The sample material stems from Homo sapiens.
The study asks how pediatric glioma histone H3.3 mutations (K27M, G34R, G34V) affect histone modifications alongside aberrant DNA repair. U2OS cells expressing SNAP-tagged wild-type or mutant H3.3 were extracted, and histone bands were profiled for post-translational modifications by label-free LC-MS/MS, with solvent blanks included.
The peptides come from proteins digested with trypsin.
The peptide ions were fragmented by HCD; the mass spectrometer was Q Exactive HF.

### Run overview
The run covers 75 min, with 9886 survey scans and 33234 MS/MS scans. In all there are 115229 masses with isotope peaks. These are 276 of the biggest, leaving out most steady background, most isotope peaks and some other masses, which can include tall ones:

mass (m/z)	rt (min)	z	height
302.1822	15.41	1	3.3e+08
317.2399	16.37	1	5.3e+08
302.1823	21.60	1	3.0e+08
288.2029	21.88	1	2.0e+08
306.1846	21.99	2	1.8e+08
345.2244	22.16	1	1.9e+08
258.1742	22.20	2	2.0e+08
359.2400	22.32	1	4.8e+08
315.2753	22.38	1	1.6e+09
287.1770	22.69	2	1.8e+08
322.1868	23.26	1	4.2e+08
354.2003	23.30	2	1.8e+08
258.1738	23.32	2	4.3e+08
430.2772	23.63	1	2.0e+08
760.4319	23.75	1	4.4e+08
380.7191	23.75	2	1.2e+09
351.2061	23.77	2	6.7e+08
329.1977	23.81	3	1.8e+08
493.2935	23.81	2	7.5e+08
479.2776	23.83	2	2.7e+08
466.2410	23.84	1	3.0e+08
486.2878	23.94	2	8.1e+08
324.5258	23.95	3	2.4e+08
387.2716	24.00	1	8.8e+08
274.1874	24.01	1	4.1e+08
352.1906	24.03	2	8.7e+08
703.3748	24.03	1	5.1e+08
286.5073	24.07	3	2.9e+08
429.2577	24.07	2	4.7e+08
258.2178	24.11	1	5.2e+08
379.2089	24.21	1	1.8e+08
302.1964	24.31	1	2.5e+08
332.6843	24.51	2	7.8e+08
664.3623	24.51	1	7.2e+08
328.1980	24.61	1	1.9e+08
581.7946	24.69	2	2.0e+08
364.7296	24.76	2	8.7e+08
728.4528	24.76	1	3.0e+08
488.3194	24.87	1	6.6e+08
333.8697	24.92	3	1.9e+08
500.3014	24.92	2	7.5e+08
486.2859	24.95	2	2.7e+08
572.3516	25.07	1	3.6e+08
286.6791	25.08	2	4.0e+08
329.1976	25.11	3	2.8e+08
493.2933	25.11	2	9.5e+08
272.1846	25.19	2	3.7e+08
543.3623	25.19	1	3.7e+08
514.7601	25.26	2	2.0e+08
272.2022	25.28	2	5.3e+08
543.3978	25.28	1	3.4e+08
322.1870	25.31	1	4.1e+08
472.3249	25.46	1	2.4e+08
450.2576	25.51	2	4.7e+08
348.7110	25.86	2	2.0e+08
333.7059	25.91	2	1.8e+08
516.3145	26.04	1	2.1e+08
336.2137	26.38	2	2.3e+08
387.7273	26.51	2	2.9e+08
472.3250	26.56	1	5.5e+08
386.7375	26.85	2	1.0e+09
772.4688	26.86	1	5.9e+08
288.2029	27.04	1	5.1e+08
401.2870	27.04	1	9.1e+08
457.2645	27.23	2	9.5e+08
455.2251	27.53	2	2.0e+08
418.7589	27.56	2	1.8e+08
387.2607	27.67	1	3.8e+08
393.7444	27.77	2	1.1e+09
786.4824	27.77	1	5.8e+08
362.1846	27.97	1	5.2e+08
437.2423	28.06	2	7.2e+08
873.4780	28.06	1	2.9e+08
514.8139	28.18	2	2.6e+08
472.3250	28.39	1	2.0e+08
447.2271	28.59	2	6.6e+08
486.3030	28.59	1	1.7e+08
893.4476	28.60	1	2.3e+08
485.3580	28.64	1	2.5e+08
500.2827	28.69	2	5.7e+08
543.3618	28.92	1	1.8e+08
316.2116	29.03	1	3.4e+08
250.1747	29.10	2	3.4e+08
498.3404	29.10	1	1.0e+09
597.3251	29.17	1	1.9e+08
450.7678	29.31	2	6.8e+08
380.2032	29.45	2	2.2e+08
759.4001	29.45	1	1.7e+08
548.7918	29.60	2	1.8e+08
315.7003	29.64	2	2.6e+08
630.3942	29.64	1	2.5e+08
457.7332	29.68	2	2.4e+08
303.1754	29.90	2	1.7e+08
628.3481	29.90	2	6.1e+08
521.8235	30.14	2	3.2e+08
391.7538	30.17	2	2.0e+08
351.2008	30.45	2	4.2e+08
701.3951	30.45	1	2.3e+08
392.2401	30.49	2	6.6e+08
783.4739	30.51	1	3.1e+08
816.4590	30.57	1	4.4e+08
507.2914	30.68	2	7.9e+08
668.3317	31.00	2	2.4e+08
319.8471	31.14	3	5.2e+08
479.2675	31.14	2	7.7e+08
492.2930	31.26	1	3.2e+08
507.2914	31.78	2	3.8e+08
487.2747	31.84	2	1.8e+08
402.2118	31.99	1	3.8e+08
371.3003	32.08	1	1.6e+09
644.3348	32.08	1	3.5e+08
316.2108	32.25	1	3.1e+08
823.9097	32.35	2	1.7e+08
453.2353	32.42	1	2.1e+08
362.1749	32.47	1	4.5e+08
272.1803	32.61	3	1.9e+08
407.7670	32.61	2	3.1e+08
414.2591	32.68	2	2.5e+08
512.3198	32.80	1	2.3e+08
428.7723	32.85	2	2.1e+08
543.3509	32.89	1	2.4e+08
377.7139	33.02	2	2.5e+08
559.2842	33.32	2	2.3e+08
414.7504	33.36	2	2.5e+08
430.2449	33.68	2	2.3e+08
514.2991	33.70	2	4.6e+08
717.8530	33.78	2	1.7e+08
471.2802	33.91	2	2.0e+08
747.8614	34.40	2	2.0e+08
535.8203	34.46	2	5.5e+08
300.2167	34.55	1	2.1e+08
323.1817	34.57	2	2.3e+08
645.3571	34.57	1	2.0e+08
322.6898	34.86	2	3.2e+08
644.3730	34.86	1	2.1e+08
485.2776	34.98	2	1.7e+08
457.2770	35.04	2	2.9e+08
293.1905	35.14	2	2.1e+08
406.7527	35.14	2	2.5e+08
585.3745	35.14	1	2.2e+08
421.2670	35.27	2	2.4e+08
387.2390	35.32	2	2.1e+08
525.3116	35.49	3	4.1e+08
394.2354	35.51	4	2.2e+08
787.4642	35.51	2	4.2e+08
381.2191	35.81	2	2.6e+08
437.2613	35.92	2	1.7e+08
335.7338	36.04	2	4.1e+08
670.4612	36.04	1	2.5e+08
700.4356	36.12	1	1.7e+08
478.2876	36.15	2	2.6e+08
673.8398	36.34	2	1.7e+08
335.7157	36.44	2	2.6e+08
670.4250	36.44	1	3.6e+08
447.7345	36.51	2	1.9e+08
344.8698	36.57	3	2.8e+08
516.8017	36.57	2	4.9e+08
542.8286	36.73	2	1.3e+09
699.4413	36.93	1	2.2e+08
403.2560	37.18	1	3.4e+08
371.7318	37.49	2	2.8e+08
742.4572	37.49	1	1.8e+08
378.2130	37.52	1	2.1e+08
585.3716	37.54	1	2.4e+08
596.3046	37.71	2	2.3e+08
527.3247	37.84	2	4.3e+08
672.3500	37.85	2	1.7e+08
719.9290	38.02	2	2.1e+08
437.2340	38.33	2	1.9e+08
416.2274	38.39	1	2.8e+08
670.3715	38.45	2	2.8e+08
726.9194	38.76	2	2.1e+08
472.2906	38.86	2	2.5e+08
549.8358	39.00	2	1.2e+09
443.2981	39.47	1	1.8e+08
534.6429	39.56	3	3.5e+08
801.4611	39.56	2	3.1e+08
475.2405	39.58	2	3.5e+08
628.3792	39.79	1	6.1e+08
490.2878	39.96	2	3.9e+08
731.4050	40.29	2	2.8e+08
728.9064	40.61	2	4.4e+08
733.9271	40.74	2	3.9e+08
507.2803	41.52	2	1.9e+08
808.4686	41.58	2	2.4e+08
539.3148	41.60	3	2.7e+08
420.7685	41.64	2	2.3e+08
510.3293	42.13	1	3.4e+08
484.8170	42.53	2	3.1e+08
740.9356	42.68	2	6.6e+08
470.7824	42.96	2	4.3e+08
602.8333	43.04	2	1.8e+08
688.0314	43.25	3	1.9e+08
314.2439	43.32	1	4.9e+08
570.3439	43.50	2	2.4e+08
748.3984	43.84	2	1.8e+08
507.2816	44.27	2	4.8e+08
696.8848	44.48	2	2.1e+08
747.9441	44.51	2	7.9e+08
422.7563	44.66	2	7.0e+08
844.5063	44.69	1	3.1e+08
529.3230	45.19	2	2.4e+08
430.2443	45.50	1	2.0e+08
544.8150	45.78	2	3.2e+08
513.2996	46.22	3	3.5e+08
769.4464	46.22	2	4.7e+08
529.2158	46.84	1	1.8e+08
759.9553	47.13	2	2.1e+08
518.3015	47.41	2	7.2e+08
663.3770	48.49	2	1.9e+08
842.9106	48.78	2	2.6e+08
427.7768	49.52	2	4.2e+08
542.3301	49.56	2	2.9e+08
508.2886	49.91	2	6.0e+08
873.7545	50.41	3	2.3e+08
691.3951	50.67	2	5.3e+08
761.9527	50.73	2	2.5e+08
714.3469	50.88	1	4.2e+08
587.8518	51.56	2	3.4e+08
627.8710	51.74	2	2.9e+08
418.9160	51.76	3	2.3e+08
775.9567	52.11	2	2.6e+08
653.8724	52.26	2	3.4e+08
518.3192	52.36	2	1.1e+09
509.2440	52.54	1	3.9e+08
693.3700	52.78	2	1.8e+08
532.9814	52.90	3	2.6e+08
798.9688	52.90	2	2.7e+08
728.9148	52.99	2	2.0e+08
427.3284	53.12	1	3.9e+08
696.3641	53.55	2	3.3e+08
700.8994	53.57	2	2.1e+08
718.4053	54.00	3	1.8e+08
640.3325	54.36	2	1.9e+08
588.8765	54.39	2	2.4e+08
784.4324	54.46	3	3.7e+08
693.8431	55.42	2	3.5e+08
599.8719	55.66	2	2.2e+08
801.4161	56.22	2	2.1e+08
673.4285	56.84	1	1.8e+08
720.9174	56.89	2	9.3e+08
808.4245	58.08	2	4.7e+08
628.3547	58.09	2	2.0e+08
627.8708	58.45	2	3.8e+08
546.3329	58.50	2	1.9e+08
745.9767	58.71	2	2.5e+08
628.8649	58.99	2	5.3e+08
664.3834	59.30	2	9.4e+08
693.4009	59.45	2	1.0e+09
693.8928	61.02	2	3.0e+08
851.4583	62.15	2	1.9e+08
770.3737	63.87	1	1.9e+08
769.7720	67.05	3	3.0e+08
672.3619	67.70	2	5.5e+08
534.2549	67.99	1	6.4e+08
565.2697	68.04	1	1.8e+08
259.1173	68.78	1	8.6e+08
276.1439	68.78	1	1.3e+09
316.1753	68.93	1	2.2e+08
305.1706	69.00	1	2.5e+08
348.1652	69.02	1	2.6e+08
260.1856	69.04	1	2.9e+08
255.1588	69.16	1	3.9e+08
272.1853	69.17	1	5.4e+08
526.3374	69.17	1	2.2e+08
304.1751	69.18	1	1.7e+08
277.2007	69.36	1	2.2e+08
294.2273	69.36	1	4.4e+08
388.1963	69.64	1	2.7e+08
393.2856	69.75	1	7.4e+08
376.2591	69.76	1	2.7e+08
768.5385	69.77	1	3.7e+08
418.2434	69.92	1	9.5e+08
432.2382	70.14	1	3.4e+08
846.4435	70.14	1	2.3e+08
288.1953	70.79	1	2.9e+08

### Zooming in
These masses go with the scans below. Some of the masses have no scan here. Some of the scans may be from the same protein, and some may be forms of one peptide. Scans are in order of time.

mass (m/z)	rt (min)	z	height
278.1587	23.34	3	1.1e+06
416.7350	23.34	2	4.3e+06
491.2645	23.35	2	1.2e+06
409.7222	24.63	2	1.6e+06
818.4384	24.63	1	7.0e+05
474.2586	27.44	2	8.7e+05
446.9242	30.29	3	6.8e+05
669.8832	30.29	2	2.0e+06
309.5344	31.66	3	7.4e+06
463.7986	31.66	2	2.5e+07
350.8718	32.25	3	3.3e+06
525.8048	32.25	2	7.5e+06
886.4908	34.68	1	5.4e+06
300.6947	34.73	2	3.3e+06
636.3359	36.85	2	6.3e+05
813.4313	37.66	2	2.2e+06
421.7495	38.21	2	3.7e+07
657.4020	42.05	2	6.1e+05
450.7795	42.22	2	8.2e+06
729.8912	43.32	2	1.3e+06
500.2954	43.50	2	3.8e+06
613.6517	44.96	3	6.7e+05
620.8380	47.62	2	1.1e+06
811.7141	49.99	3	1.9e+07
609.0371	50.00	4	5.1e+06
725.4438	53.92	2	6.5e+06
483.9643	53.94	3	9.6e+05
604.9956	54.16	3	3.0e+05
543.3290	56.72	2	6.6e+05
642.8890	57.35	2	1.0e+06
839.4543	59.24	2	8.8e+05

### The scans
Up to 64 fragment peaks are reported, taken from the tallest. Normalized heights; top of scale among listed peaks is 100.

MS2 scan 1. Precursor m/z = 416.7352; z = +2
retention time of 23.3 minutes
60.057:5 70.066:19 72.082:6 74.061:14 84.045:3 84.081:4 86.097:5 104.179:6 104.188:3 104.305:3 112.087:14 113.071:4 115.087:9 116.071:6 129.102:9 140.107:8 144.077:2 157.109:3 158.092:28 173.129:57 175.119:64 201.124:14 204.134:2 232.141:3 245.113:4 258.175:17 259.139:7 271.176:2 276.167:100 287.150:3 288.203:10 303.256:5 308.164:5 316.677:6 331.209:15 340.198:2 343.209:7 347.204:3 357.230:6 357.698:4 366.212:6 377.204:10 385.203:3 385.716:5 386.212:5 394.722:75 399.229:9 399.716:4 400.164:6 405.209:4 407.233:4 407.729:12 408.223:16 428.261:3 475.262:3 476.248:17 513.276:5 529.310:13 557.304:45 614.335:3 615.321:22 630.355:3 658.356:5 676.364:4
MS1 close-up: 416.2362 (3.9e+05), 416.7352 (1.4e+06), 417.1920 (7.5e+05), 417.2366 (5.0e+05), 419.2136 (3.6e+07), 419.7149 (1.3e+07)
Top candidate: TVRAETR (prob. 0.99)
Peak annotations: 72.082 imm V | 74.061 a1+ | 84.045 imm E-H2O | 112.087 imm R-NH3 | 157.109 y1-H2O+ | 158.092 y1-NH3+ | 173.129 a2+ | 175.119 y1+ | 201.124 b2+ | 259.139 y2-NH3+ | 276.167 y2+ | 308.164 y5-NH3++ | 316.677 y5++ | 340.198 b3-NH3+ | 357.698 y6-NH3++ | 366.212 y6++ | 405.209 y3+ | 407.729 parent-H2O++ | 408.223 parent-NH3++ | 428.261 b4+ | 476.248 y4+ | 529.310 a5+ | 557.304 b5+ | 614.335 y5-H2O+ | 615.321 y5-NH3+ | 630.355 a6+ | 658.356 b6+

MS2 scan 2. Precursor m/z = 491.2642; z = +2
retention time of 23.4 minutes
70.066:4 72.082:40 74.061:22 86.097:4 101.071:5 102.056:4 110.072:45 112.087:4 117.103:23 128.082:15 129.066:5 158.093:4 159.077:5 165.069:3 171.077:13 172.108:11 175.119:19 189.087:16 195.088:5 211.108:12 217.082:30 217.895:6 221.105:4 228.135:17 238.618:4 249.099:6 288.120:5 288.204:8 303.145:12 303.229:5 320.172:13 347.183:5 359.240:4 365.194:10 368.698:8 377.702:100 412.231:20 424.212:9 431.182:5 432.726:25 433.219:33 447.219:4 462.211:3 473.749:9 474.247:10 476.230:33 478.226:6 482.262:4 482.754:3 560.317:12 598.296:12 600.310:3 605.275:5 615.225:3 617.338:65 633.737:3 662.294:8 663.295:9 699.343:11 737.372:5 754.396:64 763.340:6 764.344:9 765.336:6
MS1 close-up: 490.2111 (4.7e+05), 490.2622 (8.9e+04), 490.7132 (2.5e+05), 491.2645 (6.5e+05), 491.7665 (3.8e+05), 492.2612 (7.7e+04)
Top candidate: VQHGSNK[Propionyl]R (prob. 0.90)
Peak annotations: 72.082 imm V | 101.071 imm Q | 110.072 imm H | 112.087 imm R-NH3 | 158.093 y1-NH3+ | 175.119 y1+ | 195.088 internal-HG | 211.108 b2-NH3+ | 228.135 b2+ | 303.145 b6-H2O++ | 347.183 b3-H2O+ | 359.240 y2+ | 365.194 b3+ | 368.698 y6-H2O++ | 377.702 y6++ | 432.726 y7-H2O++ | 433.219 y7-NH3++ | 482.262 parent-H2O++ | 482.754 parent-NH3++ | 560.317 y4+ | 600.310 y5-NH3+ | 605.275 b6-H2O+ | 617.338 y5+ | 737.372 y6-NH3+ | 754.396 y6+

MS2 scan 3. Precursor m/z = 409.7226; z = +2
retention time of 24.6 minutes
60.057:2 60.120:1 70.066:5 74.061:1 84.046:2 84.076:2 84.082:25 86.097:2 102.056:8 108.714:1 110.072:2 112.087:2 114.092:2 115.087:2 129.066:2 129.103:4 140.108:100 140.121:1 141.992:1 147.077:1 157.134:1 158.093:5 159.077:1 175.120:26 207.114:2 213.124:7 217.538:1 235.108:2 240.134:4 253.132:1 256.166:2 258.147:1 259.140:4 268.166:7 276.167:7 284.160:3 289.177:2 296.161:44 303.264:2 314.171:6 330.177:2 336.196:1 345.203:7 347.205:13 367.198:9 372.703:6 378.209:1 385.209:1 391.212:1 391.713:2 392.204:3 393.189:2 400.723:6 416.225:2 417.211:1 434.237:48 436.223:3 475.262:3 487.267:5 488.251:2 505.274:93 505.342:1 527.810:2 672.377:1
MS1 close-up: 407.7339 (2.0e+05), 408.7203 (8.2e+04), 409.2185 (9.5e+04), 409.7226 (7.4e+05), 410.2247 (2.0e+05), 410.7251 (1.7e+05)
Top candidate: EK[Propionyl]ASATR (prob. 0.90)
Peak annotations: 74.061 imm T | 84.046 imm E-H2O | 102.056 a1+ | 112.087 imm R-NH3 | 158.093 y1-NH3+ | 159.077 internal-AS | 175.120 y1+ | 256.166 internal-K[Propionyl]A | 259.140 y2-NH3+ | 276.167 y2+ | 296.161 b2-H2O+ | 314.171 b2+ | 330.177 y3-NH3+ | 336.196 y6-H2O++ | 345.203 y6++ | 347.205 y3+ | 367.198 b3-H2O+ | 385.209 b3+ | 416.225 y4-H2O+ | 417.211 y4-NH3+ | 434.237 y4+ | 487.267 y5-H2O+ | 488.251 y5-NH3+ | 505.274 y5+

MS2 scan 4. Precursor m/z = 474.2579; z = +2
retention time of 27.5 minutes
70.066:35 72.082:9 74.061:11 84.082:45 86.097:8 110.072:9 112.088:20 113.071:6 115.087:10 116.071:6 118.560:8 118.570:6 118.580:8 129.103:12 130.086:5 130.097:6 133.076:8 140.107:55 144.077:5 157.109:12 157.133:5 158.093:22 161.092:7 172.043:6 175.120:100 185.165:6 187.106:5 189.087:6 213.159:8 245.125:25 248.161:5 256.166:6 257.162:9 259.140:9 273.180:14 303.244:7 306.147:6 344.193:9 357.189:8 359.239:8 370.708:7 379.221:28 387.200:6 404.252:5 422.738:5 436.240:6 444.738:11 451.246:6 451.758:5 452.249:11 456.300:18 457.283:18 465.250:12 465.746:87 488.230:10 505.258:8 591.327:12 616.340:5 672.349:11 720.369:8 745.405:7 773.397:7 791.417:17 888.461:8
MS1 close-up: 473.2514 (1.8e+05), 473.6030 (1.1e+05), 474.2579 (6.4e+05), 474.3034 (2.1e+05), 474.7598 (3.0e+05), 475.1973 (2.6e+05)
Top candidate: RAEMK[Propionyl]TR (prob. 0.90)
Peak annotations: 74.061 imm T | 112.088 imm R-NH3 | 157.109 y1-H2O+ | 158.093 y1-NH3+ | 175.120 y1+ | 259.140 y2-NH3+ | 357.189 b3+ | 387.200 b6++ | 465.250 parent-H2O++ | 465.746 parent-NH3++ | 488.230 b4+ | 591.327 y4+ | 672.349 b5+ | 720.369 y5+ | 745.405 a6+ | 773.397 b6+ | 791.417 y6+

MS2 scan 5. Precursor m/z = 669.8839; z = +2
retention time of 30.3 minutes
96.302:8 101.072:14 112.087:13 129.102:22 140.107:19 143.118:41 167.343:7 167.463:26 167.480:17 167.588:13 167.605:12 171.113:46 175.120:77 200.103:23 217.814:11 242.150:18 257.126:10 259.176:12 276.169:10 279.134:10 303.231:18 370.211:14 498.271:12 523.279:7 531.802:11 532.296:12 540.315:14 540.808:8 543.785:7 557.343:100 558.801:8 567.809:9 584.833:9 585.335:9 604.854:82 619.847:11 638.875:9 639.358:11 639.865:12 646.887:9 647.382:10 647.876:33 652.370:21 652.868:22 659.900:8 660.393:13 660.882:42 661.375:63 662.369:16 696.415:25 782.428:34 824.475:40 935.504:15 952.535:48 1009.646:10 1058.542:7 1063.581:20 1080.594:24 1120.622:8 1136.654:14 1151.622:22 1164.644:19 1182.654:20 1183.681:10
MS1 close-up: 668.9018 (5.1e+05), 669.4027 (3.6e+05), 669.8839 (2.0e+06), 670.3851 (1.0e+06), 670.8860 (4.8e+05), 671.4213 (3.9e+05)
Top candidate: GLAQQQRPK[Propionyl]TR (prob. 0.90)
Peak annotations: 101.072 imm Q | 112.087 imm R-NH3 | 143.118 a2+ | 171.113 b2+ | 175.120 y1+ | 200.103 internal-AQ | 242.150 b3+ | 257.126 internal-QQ | 276.169 y2+ | 370.211 b4+ | 498.271 b5+ | 540.315 y4-NH3+ | 540.808 y8-NH3++ | 557.343 y4+ | 584.833 y9++ | 585.335 y9++ M+1 | 660.882 parent-H2O++ | 661.375 parent-NH3++ | 696.415 y5-NH3+ | 782.428 b7+ | 824.475 y6-NH3+ | 952.535 y7-NH3+ | 1080.594 y8-NH3+ | 1136.654 a10+ | 1151.622 y9-NH3+ | 1164.644 b10+

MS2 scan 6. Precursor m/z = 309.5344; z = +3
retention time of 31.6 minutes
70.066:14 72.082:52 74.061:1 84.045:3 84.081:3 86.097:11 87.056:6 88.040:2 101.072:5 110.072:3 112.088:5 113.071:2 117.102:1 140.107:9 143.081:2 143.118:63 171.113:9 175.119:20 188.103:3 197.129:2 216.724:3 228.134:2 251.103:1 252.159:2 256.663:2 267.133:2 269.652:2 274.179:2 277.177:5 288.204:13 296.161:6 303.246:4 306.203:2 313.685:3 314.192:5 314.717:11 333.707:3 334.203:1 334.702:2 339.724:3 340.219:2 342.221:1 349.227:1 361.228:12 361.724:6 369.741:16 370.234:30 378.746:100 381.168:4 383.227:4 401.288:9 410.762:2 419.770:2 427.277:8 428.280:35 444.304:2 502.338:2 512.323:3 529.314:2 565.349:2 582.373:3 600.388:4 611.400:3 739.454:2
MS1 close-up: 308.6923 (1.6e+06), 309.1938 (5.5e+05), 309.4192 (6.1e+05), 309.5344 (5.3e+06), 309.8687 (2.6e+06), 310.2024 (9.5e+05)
Top candidate: AVQK[Propionyl]LRR (prob. 0.90)
Peak annotations: 72.082 imm V | 84.045 imm Q-NH3 | 86.097 imm L/I | 101.072 imm Q | 112.088 imm R-NH3 | 143.118 a2+ | 171.113 b2+ | 175.119 y1+ | 228.134 internal-VQ | 306.203 y4-NH3++ | 314.192 y2-NH3+ | 314.717 y4++ | 370.234 y5-NH3++ | 378.746 y5++ | 419.770 y6-NH3++ | 427.277 y3-NH3+ | 428.280 y6++ | 444.304 y3+ | 582.373 internal-QK[Propionyl]LR | 611.400 y4-NH3+ | 739.454 y5-NH3+

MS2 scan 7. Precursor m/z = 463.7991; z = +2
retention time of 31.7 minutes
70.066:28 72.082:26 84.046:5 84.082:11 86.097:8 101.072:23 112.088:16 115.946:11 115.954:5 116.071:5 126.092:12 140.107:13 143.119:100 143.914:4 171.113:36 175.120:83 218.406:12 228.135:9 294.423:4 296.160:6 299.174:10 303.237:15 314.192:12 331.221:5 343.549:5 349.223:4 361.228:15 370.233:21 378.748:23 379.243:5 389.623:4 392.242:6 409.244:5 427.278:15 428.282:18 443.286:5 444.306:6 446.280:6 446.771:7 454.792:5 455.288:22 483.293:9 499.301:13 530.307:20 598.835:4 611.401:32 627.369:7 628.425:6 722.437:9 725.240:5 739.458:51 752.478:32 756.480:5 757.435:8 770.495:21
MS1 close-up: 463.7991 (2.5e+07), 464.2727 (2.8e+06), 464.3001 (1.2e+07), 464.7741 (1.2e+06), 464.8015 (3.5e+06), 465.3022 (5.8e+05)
Same neutral mass as scan 6, in a different charge state and at about the same time. Recurring here: scan 6's b2+, y1+, y3+, y5++ and y6++.
Top candidate: AVQK[Propionyl]LRR (prob. 0.90)
Peak annotations: 72.082 imm V | 84.046 imm Q-NH3 | 86.097 imm L/I | 101.072 imm Q | 112.088 imm R-NH3 | 143.119 a2+ | 171.113 b2+ | 175.120 y1+ | 228.135 internal-VQ | 299.174 b3+ | 314.192 y2-NH3+ | 331.221 y2+ | 370.233 y5-NH3++ | 378.748 y5++ | 427.278 y3-NH3+ | 428.282 y6++ | 444.306 y3+ | 454.792 parent-H2O++ | 455.288 parent-NH3++ | 483.293 b4+ | 611.401 y4-NH3+ | 628.425 y4+ | 739.458 y5-NH3+ | 752.478 b6+ | 756.480 y5+

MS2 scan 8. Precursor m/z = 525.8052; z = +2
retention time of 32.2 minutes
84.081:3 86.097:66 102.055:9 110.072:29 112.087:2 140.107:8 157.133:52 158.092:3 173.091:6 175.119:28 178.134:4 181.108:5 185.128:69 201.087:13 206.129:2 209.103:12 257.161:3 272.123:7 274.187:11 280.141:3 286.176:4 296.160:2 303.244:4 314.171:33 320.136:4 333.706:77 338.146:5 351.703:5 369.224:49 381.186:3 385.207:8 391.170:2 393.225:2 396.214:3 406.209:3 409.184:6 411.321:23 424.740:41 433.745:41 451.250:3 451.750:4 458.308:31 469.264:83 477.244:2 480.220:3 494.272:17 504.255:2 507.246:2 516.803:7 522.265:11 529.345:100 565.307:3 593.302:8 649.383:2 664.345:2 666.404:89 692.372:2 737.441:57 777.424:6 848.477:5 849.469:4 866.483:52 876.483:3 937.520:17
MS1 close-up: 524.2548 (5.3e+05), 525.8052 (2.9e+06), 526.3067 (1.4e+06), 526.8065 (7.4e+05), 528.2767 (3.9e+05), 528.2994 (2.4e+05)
Top candidate: LAEAHAK[Propionyl]VR (prob. 0.90)
Peak annotations: 86.097 imm L/I | 102.055 imm E | 110.072 imm H | 112.087 imm R-NH3 | 157.133 a2+ | 158.092 y1-NH3+ | 173.091 internal-AE-CO | 175.119 y1+ | 181.108 internal-AH-CO | 185.128 b2+ | 201.087 internal-AE | 209.103 internal-AH | 257.161 y2-NH3+ | 272.123 internal-AEA | 274.187 y2+ | 280.141 internal-AHA | 286.176 a3+ | 296.160 b3-H2O+ | 314.171 b3+ | 320.136 internal-EAH-H2O | 333.706 y5++ | 338.146 internal-EAH | 369.224 y6++ | 385.207 b4+ | 393.225 internal-HAK[Propionyl] | 409.184 internal-AEAH | 424.740 y7-H2O++ | 433.745 y7++ | 458.308 y3+ | 469.264 y8++ | 494.272 a5+ | 504.255 b5-H2O+ | 516.803 parent-H2O++ | 522.265 b5+ | 529.345 y4+ | 565.307 a6+ | 593.302 b6+ | 649.383 y5-NH3+ | 666.404 y5+ | 737.441 y6+ | 777.424 b7+ | 848.477 y7-H2O+ | 866.483 y7+ | 937.520 y8+

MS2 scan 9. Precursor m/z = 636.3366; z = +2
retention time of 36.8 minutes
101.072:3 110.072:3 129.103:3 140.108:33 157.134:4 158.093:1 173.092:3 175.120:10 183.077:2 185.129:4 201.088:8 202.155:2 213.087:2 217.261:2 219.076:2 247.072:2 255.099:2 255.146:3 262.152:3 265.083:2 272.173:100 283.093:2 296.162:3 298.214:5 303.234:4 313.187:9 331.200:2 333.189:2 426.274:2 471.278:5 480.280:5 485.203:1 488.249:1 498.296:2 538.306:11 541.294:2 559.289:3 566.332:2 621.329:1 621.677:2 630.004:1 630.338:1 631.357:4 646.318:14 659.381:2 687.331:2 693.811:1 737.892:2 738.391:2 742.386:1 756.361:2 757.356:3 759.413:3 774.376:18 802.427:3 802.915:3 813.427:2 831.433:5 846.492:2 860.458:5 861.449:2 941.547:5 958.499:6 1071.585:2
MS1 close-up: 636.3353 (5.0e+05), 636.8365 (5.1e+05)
Top candidate: EALK[Propionyl]QSATDPR (prob. 0.90)
Peak annotations: 101.072 imm Q | 157.134 internal-AL-CO | 158.093 y1-NH3+ | 173.092 a2+ | 175.120 y1+ | 183.077 b2-H2O+ | 185.129 internal-AL | 201.088 b2+ | 213.087 internal-DP | 255.146 y2-NH3+ | 272.173 y2+ | 296.162 b3-H2O+ | 298.214 internal-LK[Propionyl] | 313.187 internal-K[Propionyl]Q | 426.274 internal-LK[Propionyl]Q | 480.280 b4-H2O+ | 488.249 y4+ | 498.296 b4+ | 559.289 y5+ | 646.318 y6+ | 756.361 y7-H2O+ | 757.356 y7-NH3+ | 774.376 y7+ | 958.499 y8+ | 1071.585 y9+

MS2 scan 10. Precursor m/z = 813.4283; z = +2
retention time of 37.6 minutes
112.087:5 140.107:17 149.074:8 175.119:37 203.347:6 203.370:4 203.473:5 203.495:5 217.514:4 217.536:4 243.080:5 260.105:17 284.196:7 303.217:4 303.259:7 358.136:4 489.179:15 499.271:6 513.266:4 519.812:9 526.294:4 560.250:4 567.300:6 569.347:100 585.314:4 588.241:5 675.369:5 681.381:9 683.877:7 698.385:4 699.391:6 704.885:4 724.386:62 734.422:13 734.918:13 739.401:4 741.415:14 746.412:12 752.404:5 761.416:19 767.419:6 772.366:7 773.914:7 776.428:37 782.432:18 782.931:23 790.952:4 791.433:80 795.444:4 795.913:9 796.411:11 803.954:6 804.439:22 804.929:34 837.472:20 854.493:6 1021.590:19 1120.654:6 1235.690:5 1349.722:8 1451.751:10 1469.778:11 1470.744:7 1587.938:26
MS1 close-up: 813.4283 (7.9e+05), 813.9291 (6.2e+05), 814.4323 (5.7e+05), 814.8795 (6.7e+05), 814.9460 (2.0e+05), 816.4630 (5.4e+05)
Top candidate: unidentified

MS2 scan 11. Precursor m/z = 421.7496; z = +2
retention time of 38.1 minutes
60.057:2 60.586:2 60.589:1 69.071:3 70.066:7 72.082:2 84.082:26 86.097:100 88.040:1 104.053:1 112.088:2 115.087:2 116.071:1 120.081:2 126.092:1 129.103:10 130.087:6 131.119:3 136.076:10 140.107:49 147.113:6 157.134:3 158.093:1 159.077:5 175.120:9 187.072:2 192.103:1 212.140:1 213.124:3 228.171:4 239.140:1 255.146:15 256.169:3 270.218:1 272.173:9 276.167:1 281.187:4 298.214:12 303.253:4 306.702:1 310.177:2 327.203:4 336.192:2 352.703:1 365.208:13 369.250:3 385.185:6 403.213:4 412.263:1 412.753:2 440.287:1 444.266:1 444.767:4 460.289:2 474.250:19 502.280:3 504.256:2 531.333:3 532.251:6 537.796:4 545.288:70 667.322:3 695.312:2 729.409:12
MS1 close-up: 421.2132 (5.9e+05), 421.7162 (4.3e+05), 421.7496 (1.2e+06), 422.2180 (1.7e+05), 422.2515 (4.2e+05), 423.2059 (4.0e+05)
Top candidate: IK[Propionyl]AAMPR (prob. 0.90)
Peak annotations: 70.066 imm P | 86.097 imm L/I | 104.053 imm M | 112.088 imm R-NH3 | 158.093 y1-NH3+ | 175.120 y1+ | 255.146 y2-NH3+ | 270.218 a2+ | 272.173 y2+ | 281.187 b2-NH3+ | 298.214 b2+ | 327.203 internal-K[Propionyl]AA | 365.208 y6++ | 369.250 b3+ | 403.213 y3+ | 440.287 b4+ | 474.250 y4+ | 545.288 y5+ | 729.409 y6+

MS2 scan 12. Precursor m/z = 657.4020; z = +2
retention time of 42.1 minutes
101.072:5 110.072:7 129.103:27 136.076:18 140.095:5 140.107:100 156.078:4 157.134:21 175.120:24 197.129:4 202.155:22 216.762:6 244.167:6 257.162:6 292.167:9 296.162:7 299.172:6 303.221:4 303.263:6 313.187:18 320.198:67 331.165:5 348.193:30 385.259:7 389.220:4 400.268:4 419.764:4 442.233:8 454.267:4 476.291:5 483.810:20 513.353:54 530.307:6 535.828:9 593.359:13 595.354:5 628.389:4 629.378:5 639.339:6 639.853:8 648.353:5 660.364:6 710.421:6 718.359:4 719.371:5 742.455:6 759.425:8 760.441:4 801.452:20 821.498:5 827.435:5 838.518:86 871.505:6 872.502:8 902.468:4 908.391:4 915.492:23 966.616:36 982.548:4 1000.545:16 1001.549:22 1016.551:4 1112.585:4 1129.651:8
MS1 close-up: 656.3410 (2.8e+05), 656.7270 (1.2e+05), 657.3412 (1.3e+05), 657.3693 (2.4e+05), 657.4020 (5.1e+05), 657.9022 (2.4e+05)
Top candidate: K[Propionyl]YKPLDLRPK (prob. 0.75)
Peak annotations: 129.103 y1-H2O+ | 136.076 imm Y | 157.134 a1+ | 244.167 y2+ | 292.167 internal-YK | 320.198 a2+ | 331.165 b2-NH3+ | 348.193 b2+ | 389.220 internal-YKP | 400.268 y3+ | 419.764 y7++ | 454.267 internal-KPLD | 476.291 b3+ | 483.810 y8++ | 513.353 y4+ | 535.828 b8++ | 628.389 y5+ | 801.452 b6+ | 821.498 y7-NH3+ | 838.518 y7+ | 966.616 y8+

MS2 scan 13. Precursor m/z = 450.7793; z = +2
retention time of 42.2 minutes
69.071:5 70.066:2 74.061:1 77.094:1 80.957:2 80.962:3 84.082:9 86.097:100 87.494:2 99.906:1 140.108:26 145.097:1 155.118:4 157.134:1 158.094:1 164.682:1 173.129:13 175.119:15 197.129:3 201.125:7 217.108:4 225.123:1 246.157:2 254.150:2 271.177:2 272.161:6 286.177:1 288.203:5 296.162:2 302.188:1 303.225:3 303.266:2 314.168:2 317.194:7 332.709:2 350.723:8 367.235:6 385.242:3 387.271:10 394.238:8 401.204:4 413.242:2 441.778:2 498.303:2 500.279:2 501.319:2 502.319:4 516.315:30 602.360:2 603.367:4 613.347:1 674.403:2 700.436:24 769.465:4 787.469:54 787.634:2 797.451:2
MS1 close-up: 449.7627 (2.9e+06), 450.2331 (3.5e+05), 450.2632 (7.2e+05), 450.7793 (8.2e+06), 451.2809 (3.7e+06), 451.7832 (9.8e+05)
Top candidate: ISK[Propionyl]EVIR (prob. 0.90)
Peak annotations: 86.097 imm L/I | 158.094 y1-NH3+ | 173.129 a2+ | 175.119 y1+ | 201.125 b2+ | 254.150 internal-SK[Propionyl]-H2O | 271.177 y2-NH3+ | 272.161 internal-SK[Propionyl] | 288.203 y2+ | 350.723 y5++ | 367.235 b3-H2O+ | 385.242 b3+ | 387.271 y3+ | 394.238 y6++ | 401.204 internal-SK[Propionyl]E | 413.242 internal-K[Propionyl]EV | 441.778 parent-H2O++ | 498.303 y4-H2O+ | 516.315 y4+ | 613.347 b5+ | 700.436 y5+ | 769.465 y6-H2O+ | 787.469 y6+

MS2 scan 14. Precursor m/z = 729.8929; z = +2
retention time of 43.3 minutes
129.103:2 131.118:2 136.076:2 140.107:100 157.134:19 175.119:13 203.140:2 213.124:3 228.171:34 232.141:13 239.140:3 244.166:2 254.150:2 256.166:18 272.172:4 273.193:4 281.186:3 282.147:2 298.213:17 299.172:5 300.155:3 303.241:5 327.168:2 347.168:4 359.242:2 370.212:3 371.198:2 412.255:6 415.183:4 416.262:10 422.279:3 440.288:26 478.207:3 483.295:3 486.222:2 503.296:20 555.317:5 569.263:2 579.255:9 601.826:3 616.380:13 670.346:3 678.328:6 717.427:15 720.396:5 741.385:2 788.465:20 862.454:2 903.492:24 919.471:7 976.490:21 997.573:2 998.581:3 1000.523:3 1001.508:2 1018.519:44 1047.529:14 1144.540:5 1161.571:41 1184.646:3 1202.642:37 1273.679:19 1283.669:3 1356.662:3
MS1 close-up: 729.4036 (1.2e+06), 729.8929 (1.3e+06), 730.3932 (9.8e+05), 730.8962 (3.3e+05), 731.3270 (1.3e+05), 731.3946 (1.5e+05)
Top candidate: IK[Propionyl]NAGGK[Propionyl]VTMDGR (prob. 0.90)
Peak annotations: 175.119 y1+ | 232.141 y2+ | 281.186 b2-NH3+ | 298.213 b2+ | 299.172 b6++ | 347.168 y3+ | 370.212 internal-K[Propionyl]NA | 412.255 b3+ | 478.207 y4+ | 483.295 b4+ | 579.255 y5+ | 678.328 y6+ | 862.454 y7+ | 919.471 y8+ | 976.490 y9+ | 1047.529 y10+ | 1144.540 y11-NH3+ | 1161.571 y11+

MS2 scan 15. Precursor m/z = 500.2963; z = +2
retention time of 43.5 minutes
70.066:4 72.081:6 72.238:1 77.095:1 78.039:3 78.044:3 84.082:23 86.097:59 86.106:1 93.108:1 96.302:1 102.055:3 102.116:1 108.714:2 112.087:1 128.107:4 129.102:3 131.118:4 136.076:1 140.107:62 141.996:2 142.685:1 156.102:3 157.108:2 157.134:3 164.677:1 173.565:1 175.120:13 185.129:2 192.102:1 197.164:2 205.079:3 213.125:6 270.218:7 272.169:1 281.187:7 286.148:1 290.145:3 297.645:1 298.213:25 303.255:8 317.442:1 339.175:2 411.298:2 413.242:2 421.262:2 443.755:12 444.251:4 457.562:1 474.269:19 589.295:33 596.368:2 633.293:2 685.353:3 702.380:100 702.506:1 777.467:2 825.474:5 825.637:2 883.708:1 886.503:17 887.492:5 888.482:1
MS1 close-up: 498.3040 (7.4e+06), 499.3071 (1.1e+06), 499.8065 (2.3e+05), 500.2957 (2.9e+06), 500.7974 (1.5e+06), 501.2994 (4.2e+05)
Top candidate: LK[Propionyl]LDK[Propionyl]DR (prob. 0.90)
Peak annotations: 86.097 imm L/I | 112.087 imm R-NH3 | 157.108 y1-H2O+ | 175.120 y1+ | 270.218 a2+ | 281.187 b2-NH3+ | 286.148 y4-H2O++ | 290.145 y2+ | 298.213 b2+ | 411.298 b3+ | 413.242 b6++ | 443.755 y6++ | 474.269 y3+ | 589.295 y4+ | 685.353 y5-NH3+ | 702.380 y5+ | 825.474 b6+ | 886.503 y6+

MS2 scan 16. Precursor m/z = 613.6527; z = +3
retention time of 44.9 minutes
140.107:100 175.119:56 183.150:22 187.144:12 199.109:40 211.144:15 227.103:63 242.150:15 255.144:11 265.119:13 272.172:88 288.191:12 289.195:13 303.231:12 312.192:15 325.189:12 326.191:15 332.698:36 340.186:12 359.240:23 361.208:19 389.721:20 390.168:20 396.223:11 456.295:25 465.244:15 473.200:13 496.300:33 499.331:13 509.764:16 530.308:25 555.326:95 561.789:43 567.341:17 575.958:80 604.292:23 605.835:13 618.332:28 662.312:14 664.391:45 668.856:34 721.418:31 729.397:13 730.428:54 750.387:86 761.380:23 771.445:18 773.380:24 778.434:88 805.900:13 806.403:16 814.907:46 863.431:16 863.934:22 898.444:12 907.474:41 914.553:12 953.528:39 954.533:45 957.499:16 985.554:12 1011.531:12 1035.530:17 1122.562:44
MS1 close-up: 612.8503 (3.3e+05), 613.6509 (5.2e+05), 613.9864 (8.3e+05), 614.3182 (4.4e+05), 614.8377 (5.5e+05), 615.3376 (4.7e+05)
Top candidate: LPEYTLSQEGGPAHK[Propionyl]R (prob. 0.90)
Peak annotations: 175.119 y1+ | 183.150 a2+ | 199.109 internal-PE-CO | 211.144 b2+ | 227.103 internal-PE | 265.119 internal-YT | 312.192 a3+ | 332.698 y5++ | 340.186 b3+ | 359.240 y2+ | 361.208 y6++ | 389.721 y7++ | 390.168 internal-PEY | 496.300 y3+ | 509.764 y9-NH3++ | 561.789 y10++ | 567.341 y4+ | 575.958 y15+++ | 604.292 b5+ | 618.332 y11++ | 664.391 y5+ | 668.856 y12++ | 721.418 y6+ | 750.387 y13++ | 778.434 y7+ | 805.900 y14-H2O++ | 806.403 y14-NH3++ | 814.907 y14++ | 863.431 y15++ | 863.934 y15++ M+1 | 907.474 y8+ | 1035.530 y9+ | 1122.562 y10+

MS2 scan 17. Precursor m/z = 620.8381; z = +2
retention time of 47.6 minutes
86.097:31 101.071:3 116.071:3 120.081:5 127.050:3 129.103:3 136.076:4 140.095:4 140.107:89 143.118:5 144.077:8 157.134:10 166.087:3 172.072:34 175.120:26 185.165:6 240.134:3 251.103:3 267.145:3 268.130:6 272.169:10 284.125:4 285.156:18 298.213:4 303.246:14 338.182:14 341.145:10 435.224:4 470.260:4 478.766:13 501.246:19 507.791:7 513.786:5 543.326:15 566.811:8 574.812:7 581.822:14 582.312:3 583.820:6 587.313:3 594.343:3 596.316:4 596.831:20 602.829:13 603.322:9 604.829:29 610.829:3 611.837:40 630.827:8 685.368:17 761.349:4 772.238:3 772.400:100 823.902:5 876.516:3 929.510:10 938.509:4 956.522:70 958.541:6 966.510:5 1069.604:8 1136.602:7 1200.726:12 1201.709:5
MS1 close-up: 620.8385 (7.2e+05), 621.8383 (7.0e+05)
Top candidate: NGLK[Propionyl]SK[Propionyl]YYR (prob. 0.90)
Peak annotations: 86.097 imm L/I | 136.076 imm Y | 144.077 a2+ | 172.072 b2+ | 175.120 y1+ | 267.145 b3-H2O+ | 268.130 b3-NH3+ | 285.156 b3+ | 298.213 internal-LK[Propionyl] | 338.182 y2+ | 435.224 internal-SK[Propionyl]Y | 478.766 y6++ | 501.246 y3+ | 611.837 parent-H2O++ | 685.368 y4+ | 772.400 y5+ | 938.509 y6-H2O+ | 956.522 y6+ | 1069.604 y7+

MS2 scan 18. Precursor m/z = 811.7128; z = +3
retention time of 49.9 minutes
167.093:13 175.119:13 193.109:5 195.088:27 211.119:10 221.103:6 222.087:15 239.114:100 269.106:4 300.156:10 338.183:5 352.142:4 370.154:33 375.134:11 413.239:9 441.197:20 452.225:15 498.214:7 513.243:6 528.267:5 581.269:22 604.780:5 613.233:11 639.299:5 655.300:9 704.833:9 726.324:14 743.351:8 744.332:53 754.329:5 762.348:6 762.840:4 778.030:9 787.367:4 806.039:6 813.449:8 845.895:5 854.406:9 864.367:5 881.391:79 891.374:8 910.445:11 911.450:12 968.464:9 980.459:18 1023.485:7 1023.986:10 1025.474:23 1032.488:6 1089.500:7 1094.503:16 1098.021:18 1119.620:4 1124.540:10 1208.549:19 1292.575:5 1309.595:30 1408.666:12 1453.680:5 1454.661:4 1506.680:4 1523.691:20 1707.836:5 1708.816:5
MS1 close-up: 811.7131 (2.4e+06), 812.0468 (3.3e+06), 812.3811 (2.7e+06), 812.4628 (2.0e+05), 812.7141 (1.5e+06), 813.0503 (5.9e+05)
Top candidate: THMQDLK[Propionyl]DVTNNVHYENYR (prob. 0.90)
Peak annotations: 175.119 y1+ | 211.119 a2+ | 221.103 b2-H2O+ | 239.114 b2+ | 269.106 internal-HM | 300.156 internal-K[Propionyl]D | 338.183 y2+ | 352.142 b3-H2O+ | 370.154 b3+ | 375.134 internal-MQD | 413.239 internal-DLK[Propionyl] | 441.197 y6++ | 452.225 y3+ | 498.214 b4+ | 513.243 b8++ | 528.267 internal-DLK[Propionyl]D | 581.269 y4+ | 604.780 y9++ | 655.300 y10++ | 704.833 y11++ | 726.324 b6+ | 744.332 y5+ | 762.348 y12++ | 778.030 y18+++ | 806.039 parent-NH3+++ | 845.895 y13-NH3++ | 854.406 y13++ | 864.367 y6-NH3+ | 881.391 y6+ | 910.445 b7+ | 911.450 b7+ M+1 | 968.464 y15++ | 980.459 y7+ | 1023.485 y16-H2O++ | 1023.986 y16-NH3++ | 1025.474 b8+ | 1032.488 y16++ | 1089.500 y17-NH3++ | 1094.503 y8+ | 1098.021 y17++ | 1124.540 b9+ | 1208.549 y9+ | 1292.575 y10-NH3+ | 1309.595 y10+ | 1408.666 y11+ | 1453.680 b12+ | 1523.691 y12+

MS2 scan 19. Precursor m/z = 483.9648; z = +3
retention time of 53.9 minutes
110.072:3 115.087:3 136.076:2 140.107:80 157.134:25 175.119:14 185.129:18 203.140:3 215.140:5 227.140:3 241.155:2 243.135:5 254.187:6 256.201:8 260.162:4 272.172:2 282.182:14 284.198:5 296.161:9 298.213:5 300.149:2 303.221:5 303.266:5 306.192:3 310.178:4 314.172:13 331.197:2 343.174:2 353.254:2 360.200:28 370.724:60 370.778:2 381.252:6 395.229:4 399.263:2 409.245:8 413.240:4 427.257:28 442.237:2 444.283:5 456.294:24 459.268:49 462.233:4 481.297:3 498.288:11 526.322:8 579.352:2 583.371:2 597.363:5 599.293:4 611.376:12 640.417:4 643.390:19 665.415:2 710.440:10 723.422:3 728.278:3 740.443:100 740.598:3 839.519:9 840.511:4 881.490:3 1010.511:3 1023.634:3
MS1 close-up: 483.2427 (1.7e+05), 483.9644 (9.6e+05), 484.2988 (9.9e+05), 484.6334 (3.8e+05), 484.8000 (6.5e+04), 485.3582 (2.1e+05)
Top candidate: LALEK[Propionyl]VPK[Propionyl]VGQR (prob. 0.90)
Peak annotations: 157.134 a2+ | 175.119 y1+ | 185.129 b2+ | 215.140 internal-LE-CO | 243.135 internal-LE | 254.187 internal-PK[Propionyl]-CO | 256.201 internal-K[Propionyl]V-CO | 282.182 internal-PK[Propionyl] | 284.198 internal-K[Propionyl]V | 296.161 internal-EK[Propionyl]-H2O | 298.213 b3+ | 306.192 b5++ | 314.172 internal-EK[Propionyl] | 343.174 y3-NH3+ | 360.200 y3+ | 370.724 y6++ | 381.252 internal-K[Propionyl]VP | 395.229 internal-EK[Propionyl]V-H2O | 399.263 a4+ | 409.245 b4-H2O+ | 413.240 internal-EK[Propionyl]V | 427.257 b4+ | 442.237 y4-NH3+ | 459.268 y4+ | 526.322 internal-LEK[Propionyl]V | 611.376 b5+ | 643.390 y5+ | 710.440 b6+ | 723.422 y6-NH3+ | 740.443 y6+ | 839.519 y7+ | 1023.634 y8+

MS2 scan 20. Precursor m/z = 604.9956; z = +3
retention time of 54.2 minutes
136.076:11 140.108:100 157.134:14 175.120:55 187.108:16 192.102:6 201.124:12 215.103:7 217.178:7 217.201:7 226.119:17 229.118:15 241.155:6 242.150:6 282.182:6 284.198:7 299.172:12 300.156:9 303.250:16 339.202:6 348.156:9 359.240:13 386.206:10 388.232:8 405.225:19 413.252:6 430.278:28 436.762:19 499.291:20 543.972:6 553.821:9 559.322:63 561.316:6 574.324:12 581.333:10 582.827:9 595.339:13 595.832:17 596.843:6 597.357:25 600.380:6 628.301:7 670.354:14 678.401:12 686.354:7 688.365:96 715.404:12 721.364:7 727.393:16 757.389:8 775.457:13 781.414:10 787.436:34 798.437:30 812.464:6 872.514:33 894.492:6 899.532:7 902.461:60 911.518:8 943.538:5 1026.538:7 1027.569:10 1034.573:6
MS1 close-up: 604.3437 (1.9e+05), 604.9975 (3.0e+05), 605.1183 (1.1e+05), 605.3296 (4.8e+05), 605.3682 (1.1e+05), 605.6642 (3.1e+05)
Top candidate: LSNK[Propionyl]VEAIDVEEAK[Propionyl]R (prob. 0.85)
Peak annotations: 175.120 y1+ | 187.108 internal-DV-CO | 201.124 b2+ | 215.103 internal-DV | 229.118 internal-VE | 284.198 internal-K[Propionyl]V | 299.172 internal-NK[Propionyl] | 300.156 internal-VEA | 359.240 y2+ | 386.206 internal-SNK[Propionyl] | 413.252 y3-NH3+ | 430.278 y3+ | 499.291 b4+ | 559.322 y4+ | 581.333 b5-NH3+ | 670.354 y5-H2O+ | 688.365 y5+ | 727.393 b6+ | 781.414 b7-NH3+ | 787.436 y6+ | 798.437 b7+ | 894.492 b8-NH3+ | 902.461 y7+ | 911.518 b8+ | 1026.538 b9+

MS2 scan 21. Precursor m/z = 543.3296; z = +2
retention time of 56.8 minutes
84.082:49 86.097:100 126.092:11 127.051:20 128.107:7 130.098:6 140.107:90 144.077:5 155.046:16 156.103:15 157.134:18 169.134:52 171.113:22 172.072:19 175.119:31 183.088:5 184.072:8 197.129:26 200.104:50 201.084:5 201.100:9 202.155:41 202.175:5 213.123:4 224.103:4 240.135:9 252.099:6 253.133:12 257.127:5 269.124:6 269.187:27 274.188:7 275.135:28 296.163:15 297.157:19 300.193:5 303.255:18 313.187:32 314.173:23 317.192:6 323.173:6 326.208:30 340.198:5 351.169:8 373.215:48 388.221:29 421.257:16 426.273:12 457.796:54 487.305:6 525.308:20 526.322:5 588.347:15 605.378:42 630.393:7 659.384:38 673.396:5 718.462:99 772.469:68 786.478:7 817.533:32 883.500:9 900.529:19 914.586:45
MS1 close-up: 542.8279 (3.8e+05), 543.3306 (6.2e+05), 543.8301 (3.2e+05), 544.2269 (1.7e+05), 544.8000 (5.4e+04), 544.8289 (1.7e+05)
Top candidate: GNPVLK[Propionyl]FVR (prob. 0.90)
Peak annotations: 86.097 imm L/I | 144.077 a2+ | 155.046 b2-NH3+ | 172.072 b2+ | 175.119 y1+ | 252.099 b3-NH3+ | 269.124 b3+ | 274.188 y2+ | 351.169 b4-NH3+ | 421.257 y3+ | 457.796 y7++ | 588.347 y4-NH3+ | 605.378 y4+ | 718.462 y5+ | 817.533 y6+ | 914.586 y7+

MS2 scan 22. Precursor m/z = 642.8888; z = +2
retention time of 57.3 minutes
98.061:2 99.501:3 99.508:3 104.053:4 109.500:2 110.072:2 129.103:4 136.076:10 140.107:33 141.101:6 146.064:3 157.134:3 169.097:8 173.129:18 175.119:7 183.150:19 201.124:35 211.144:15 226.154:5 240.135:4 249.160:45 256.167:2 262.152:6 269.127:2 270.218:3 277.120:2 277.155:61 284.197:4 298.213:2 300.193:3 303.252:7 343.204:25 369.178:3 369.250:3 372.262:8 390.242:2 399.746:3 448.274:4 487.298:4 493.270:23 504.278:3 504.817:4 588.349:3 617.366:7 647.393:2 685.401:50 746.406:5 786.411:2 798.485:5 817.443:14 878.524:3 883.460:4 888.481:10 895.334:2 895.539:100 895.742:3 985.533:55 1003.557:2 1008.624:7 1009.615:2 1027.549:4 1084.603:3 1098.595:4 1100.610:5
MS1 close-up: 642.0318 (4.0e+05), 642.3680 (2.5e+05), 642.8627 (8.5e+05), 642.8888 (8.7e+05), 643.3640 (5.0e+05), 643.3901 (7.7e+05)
Top candidate: IYIPLPTAK[Propionyl]GR (prob. 0.85)
Peak annotations: 136.076 imm Y | 175.119 y1+ | 183.150 internal-IP-CO | 211.144 internal-IP | 249.160 a2+ | 256.167 internal-AK[Propionyl] | 277.155 b2+ | 343.204 y6++ | 390.242 b3+ | 399.746 y7++ | 448.274 y8++ | 487.298 b4+ | 504.817 y9++ | 588.349 y5+ | 685.401 y6+ | 798.485 b7+ | 895.539 y8+ | 1008.624 y9+

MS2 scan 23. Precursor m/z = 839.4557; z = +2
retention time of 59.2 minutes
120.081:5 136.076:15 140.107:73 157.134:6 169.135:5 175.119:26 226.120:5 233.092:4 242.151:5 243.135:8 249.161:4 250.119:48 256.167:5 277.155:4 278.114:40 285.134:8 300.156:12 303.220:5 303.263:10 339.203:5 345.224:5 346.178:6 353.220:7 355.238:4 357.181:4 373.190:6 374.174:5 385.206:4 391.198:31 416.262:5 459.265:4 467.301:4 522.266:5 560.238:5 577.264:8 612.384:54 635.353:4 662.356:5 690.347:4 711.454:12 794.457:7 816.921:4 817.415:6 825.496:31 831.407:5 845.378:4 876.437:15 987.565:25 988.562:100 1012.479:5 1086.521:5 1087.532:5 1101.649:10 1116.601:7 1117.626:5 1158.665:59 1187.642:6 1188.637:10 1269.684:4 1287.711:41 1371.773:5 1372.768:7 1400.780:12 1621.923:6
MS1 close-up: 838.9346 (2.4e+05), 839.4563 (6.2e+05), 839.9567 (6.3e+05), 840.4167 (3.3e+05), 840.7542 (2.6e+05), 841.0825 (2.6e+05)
Top candidate: NYLEGIYNVPVAAVR (prob. 0.99)
Peak annotations: 136.076 imm Y | 175.119 y1+ | 242.151 internal-VAA | 243.135 internal-LE | 249.161 internal-YL-CO | 250.119 a2+ | 277.155 internal-YL | 278.114 b2+ | 300.156 internal-LEG | 339.203 internal-PVAA | 345.224 y3+ | 373.190 b3-H2O+ | 374.174 b3-NH3+ | 391.198 b3+ | 416.262 y4+ | 560.238 b5-NH3+ | 577.264 b5+ | 612.384 y6+ | 635.353 y12-H2O++ | 662.356 a6+ | 690.347 b6+ | 711.454 y7+ | 825.496 y8+ | 988.562 y9+ | 1101.649 y10+ | 1158.665 y11+ | 1287.711 y12+

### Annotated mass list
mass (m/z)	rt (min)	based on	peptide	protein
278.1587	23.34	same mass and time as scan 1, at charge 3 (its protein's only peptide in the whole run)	TVRAETR	BCL7C (rests on one peptide)
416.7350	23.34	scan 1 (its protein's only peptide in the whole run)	TVRAETR	BCL7C (rests on one peptide)
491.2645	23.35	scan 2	VQHGSNK[Propionyl]R	MRPL23
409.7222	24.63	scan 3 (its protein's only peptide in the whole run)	EK[Propionyl]ASATR	ARMT1 (rests on one peptide)
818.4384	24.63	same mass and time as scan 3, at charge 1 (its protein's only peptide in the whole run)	EK[Propionyl]ASATR	ARMT1 (rests on one peptide)
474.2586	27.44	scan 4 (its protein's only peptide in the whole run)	RAEMK[Propionyl]TR	PTTG1IP (rests on one peptide)
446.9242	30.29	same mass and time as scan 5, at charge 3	GLAQQQRPK[Propionyl]TR	CCNA2
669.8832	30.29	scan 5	GLAQQQRPK[Propionyl]TR	CCNA2
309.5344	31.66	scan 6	AVQK[Propionyl]LRR	HSPA5
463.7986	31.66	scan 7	AVQK[Propionyl]LRR	HSPA5
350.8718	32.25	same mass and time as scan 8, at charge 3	LAEAHAK[Propionyl]VR	MCM4
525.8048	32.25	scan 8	LAEAHAK[Propionyl]VR	MCM4
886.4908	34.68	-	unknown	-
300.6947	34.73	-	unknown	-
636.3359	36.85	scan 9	EALK[Propionyl]QSATDPR	MCM4
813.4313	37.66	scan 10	unknown	-
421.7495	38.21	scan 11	IK[Propionyl]AAMPR	FH
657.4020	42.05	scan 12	K[Propionyl]YKPLDLRPK (uncertain)	RPL35, if the peptide is right
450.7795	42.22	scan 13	ISK[Propionyl]EVIR	ECI2
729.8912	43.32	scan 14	IK[Propionyl]NAGGK[Propionyl]VTMDGR	PPM1G
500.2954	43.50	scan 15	LK[Propionyl]LDK[Propionyl]DR	RPL26 (or a close relative)
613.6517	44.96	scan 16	LPEYTLSQEGGPAHK[Propionyl]R	PRKRA
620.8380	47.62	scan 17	NGLK[Propionyl]SK[Propionyl]YYR	GPRC5A
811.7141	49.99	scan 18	THMQDLK[Propionyl]DVTNNVHYENYR	SEPTIN7
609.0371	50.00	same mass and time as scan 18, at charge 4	THMQDLK[Propionyl]DVTNNVHYENYR	SEPTIN7
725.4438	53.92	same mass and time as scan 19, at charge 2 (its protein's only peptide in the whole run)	LALEK[Propionyl]VPK[Propionyl]VGQR	PI4K2A (rests on one peptide)
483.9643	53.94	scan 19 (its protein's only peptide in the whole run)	LALEK[Propionyl]VPK[Propionyl]VGQR	PI4K2A (rests on one peptide)
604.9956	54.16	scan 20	LSNK[Propionyl]VEAIDVEEAK[Propionyl]R	MCM4
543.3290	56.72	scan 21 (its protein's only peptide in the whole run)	GNPVLK[Propionyl]FVR	ERCC1 (rests on one peptide)
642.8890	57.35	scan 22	IYIPLPTAK[Propionyl]GR	KATNAL1
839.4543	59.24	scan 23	NYLEGIYNVPVAAVR	MRPL23

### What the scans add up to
- Scans 2 and 23: 2 peptides of Large ribosomal subunit protein uL23m (MRPL23, Q16540). These scans cover residues 55-69 and 72-79 of its 153 residues.
- Scans 8, 9 and 20: 3 peptides of DNA replication licensing factor MCM4 (MCM4, P33991). These scans cover residues 740-763 and 767-777 of its 863 residues.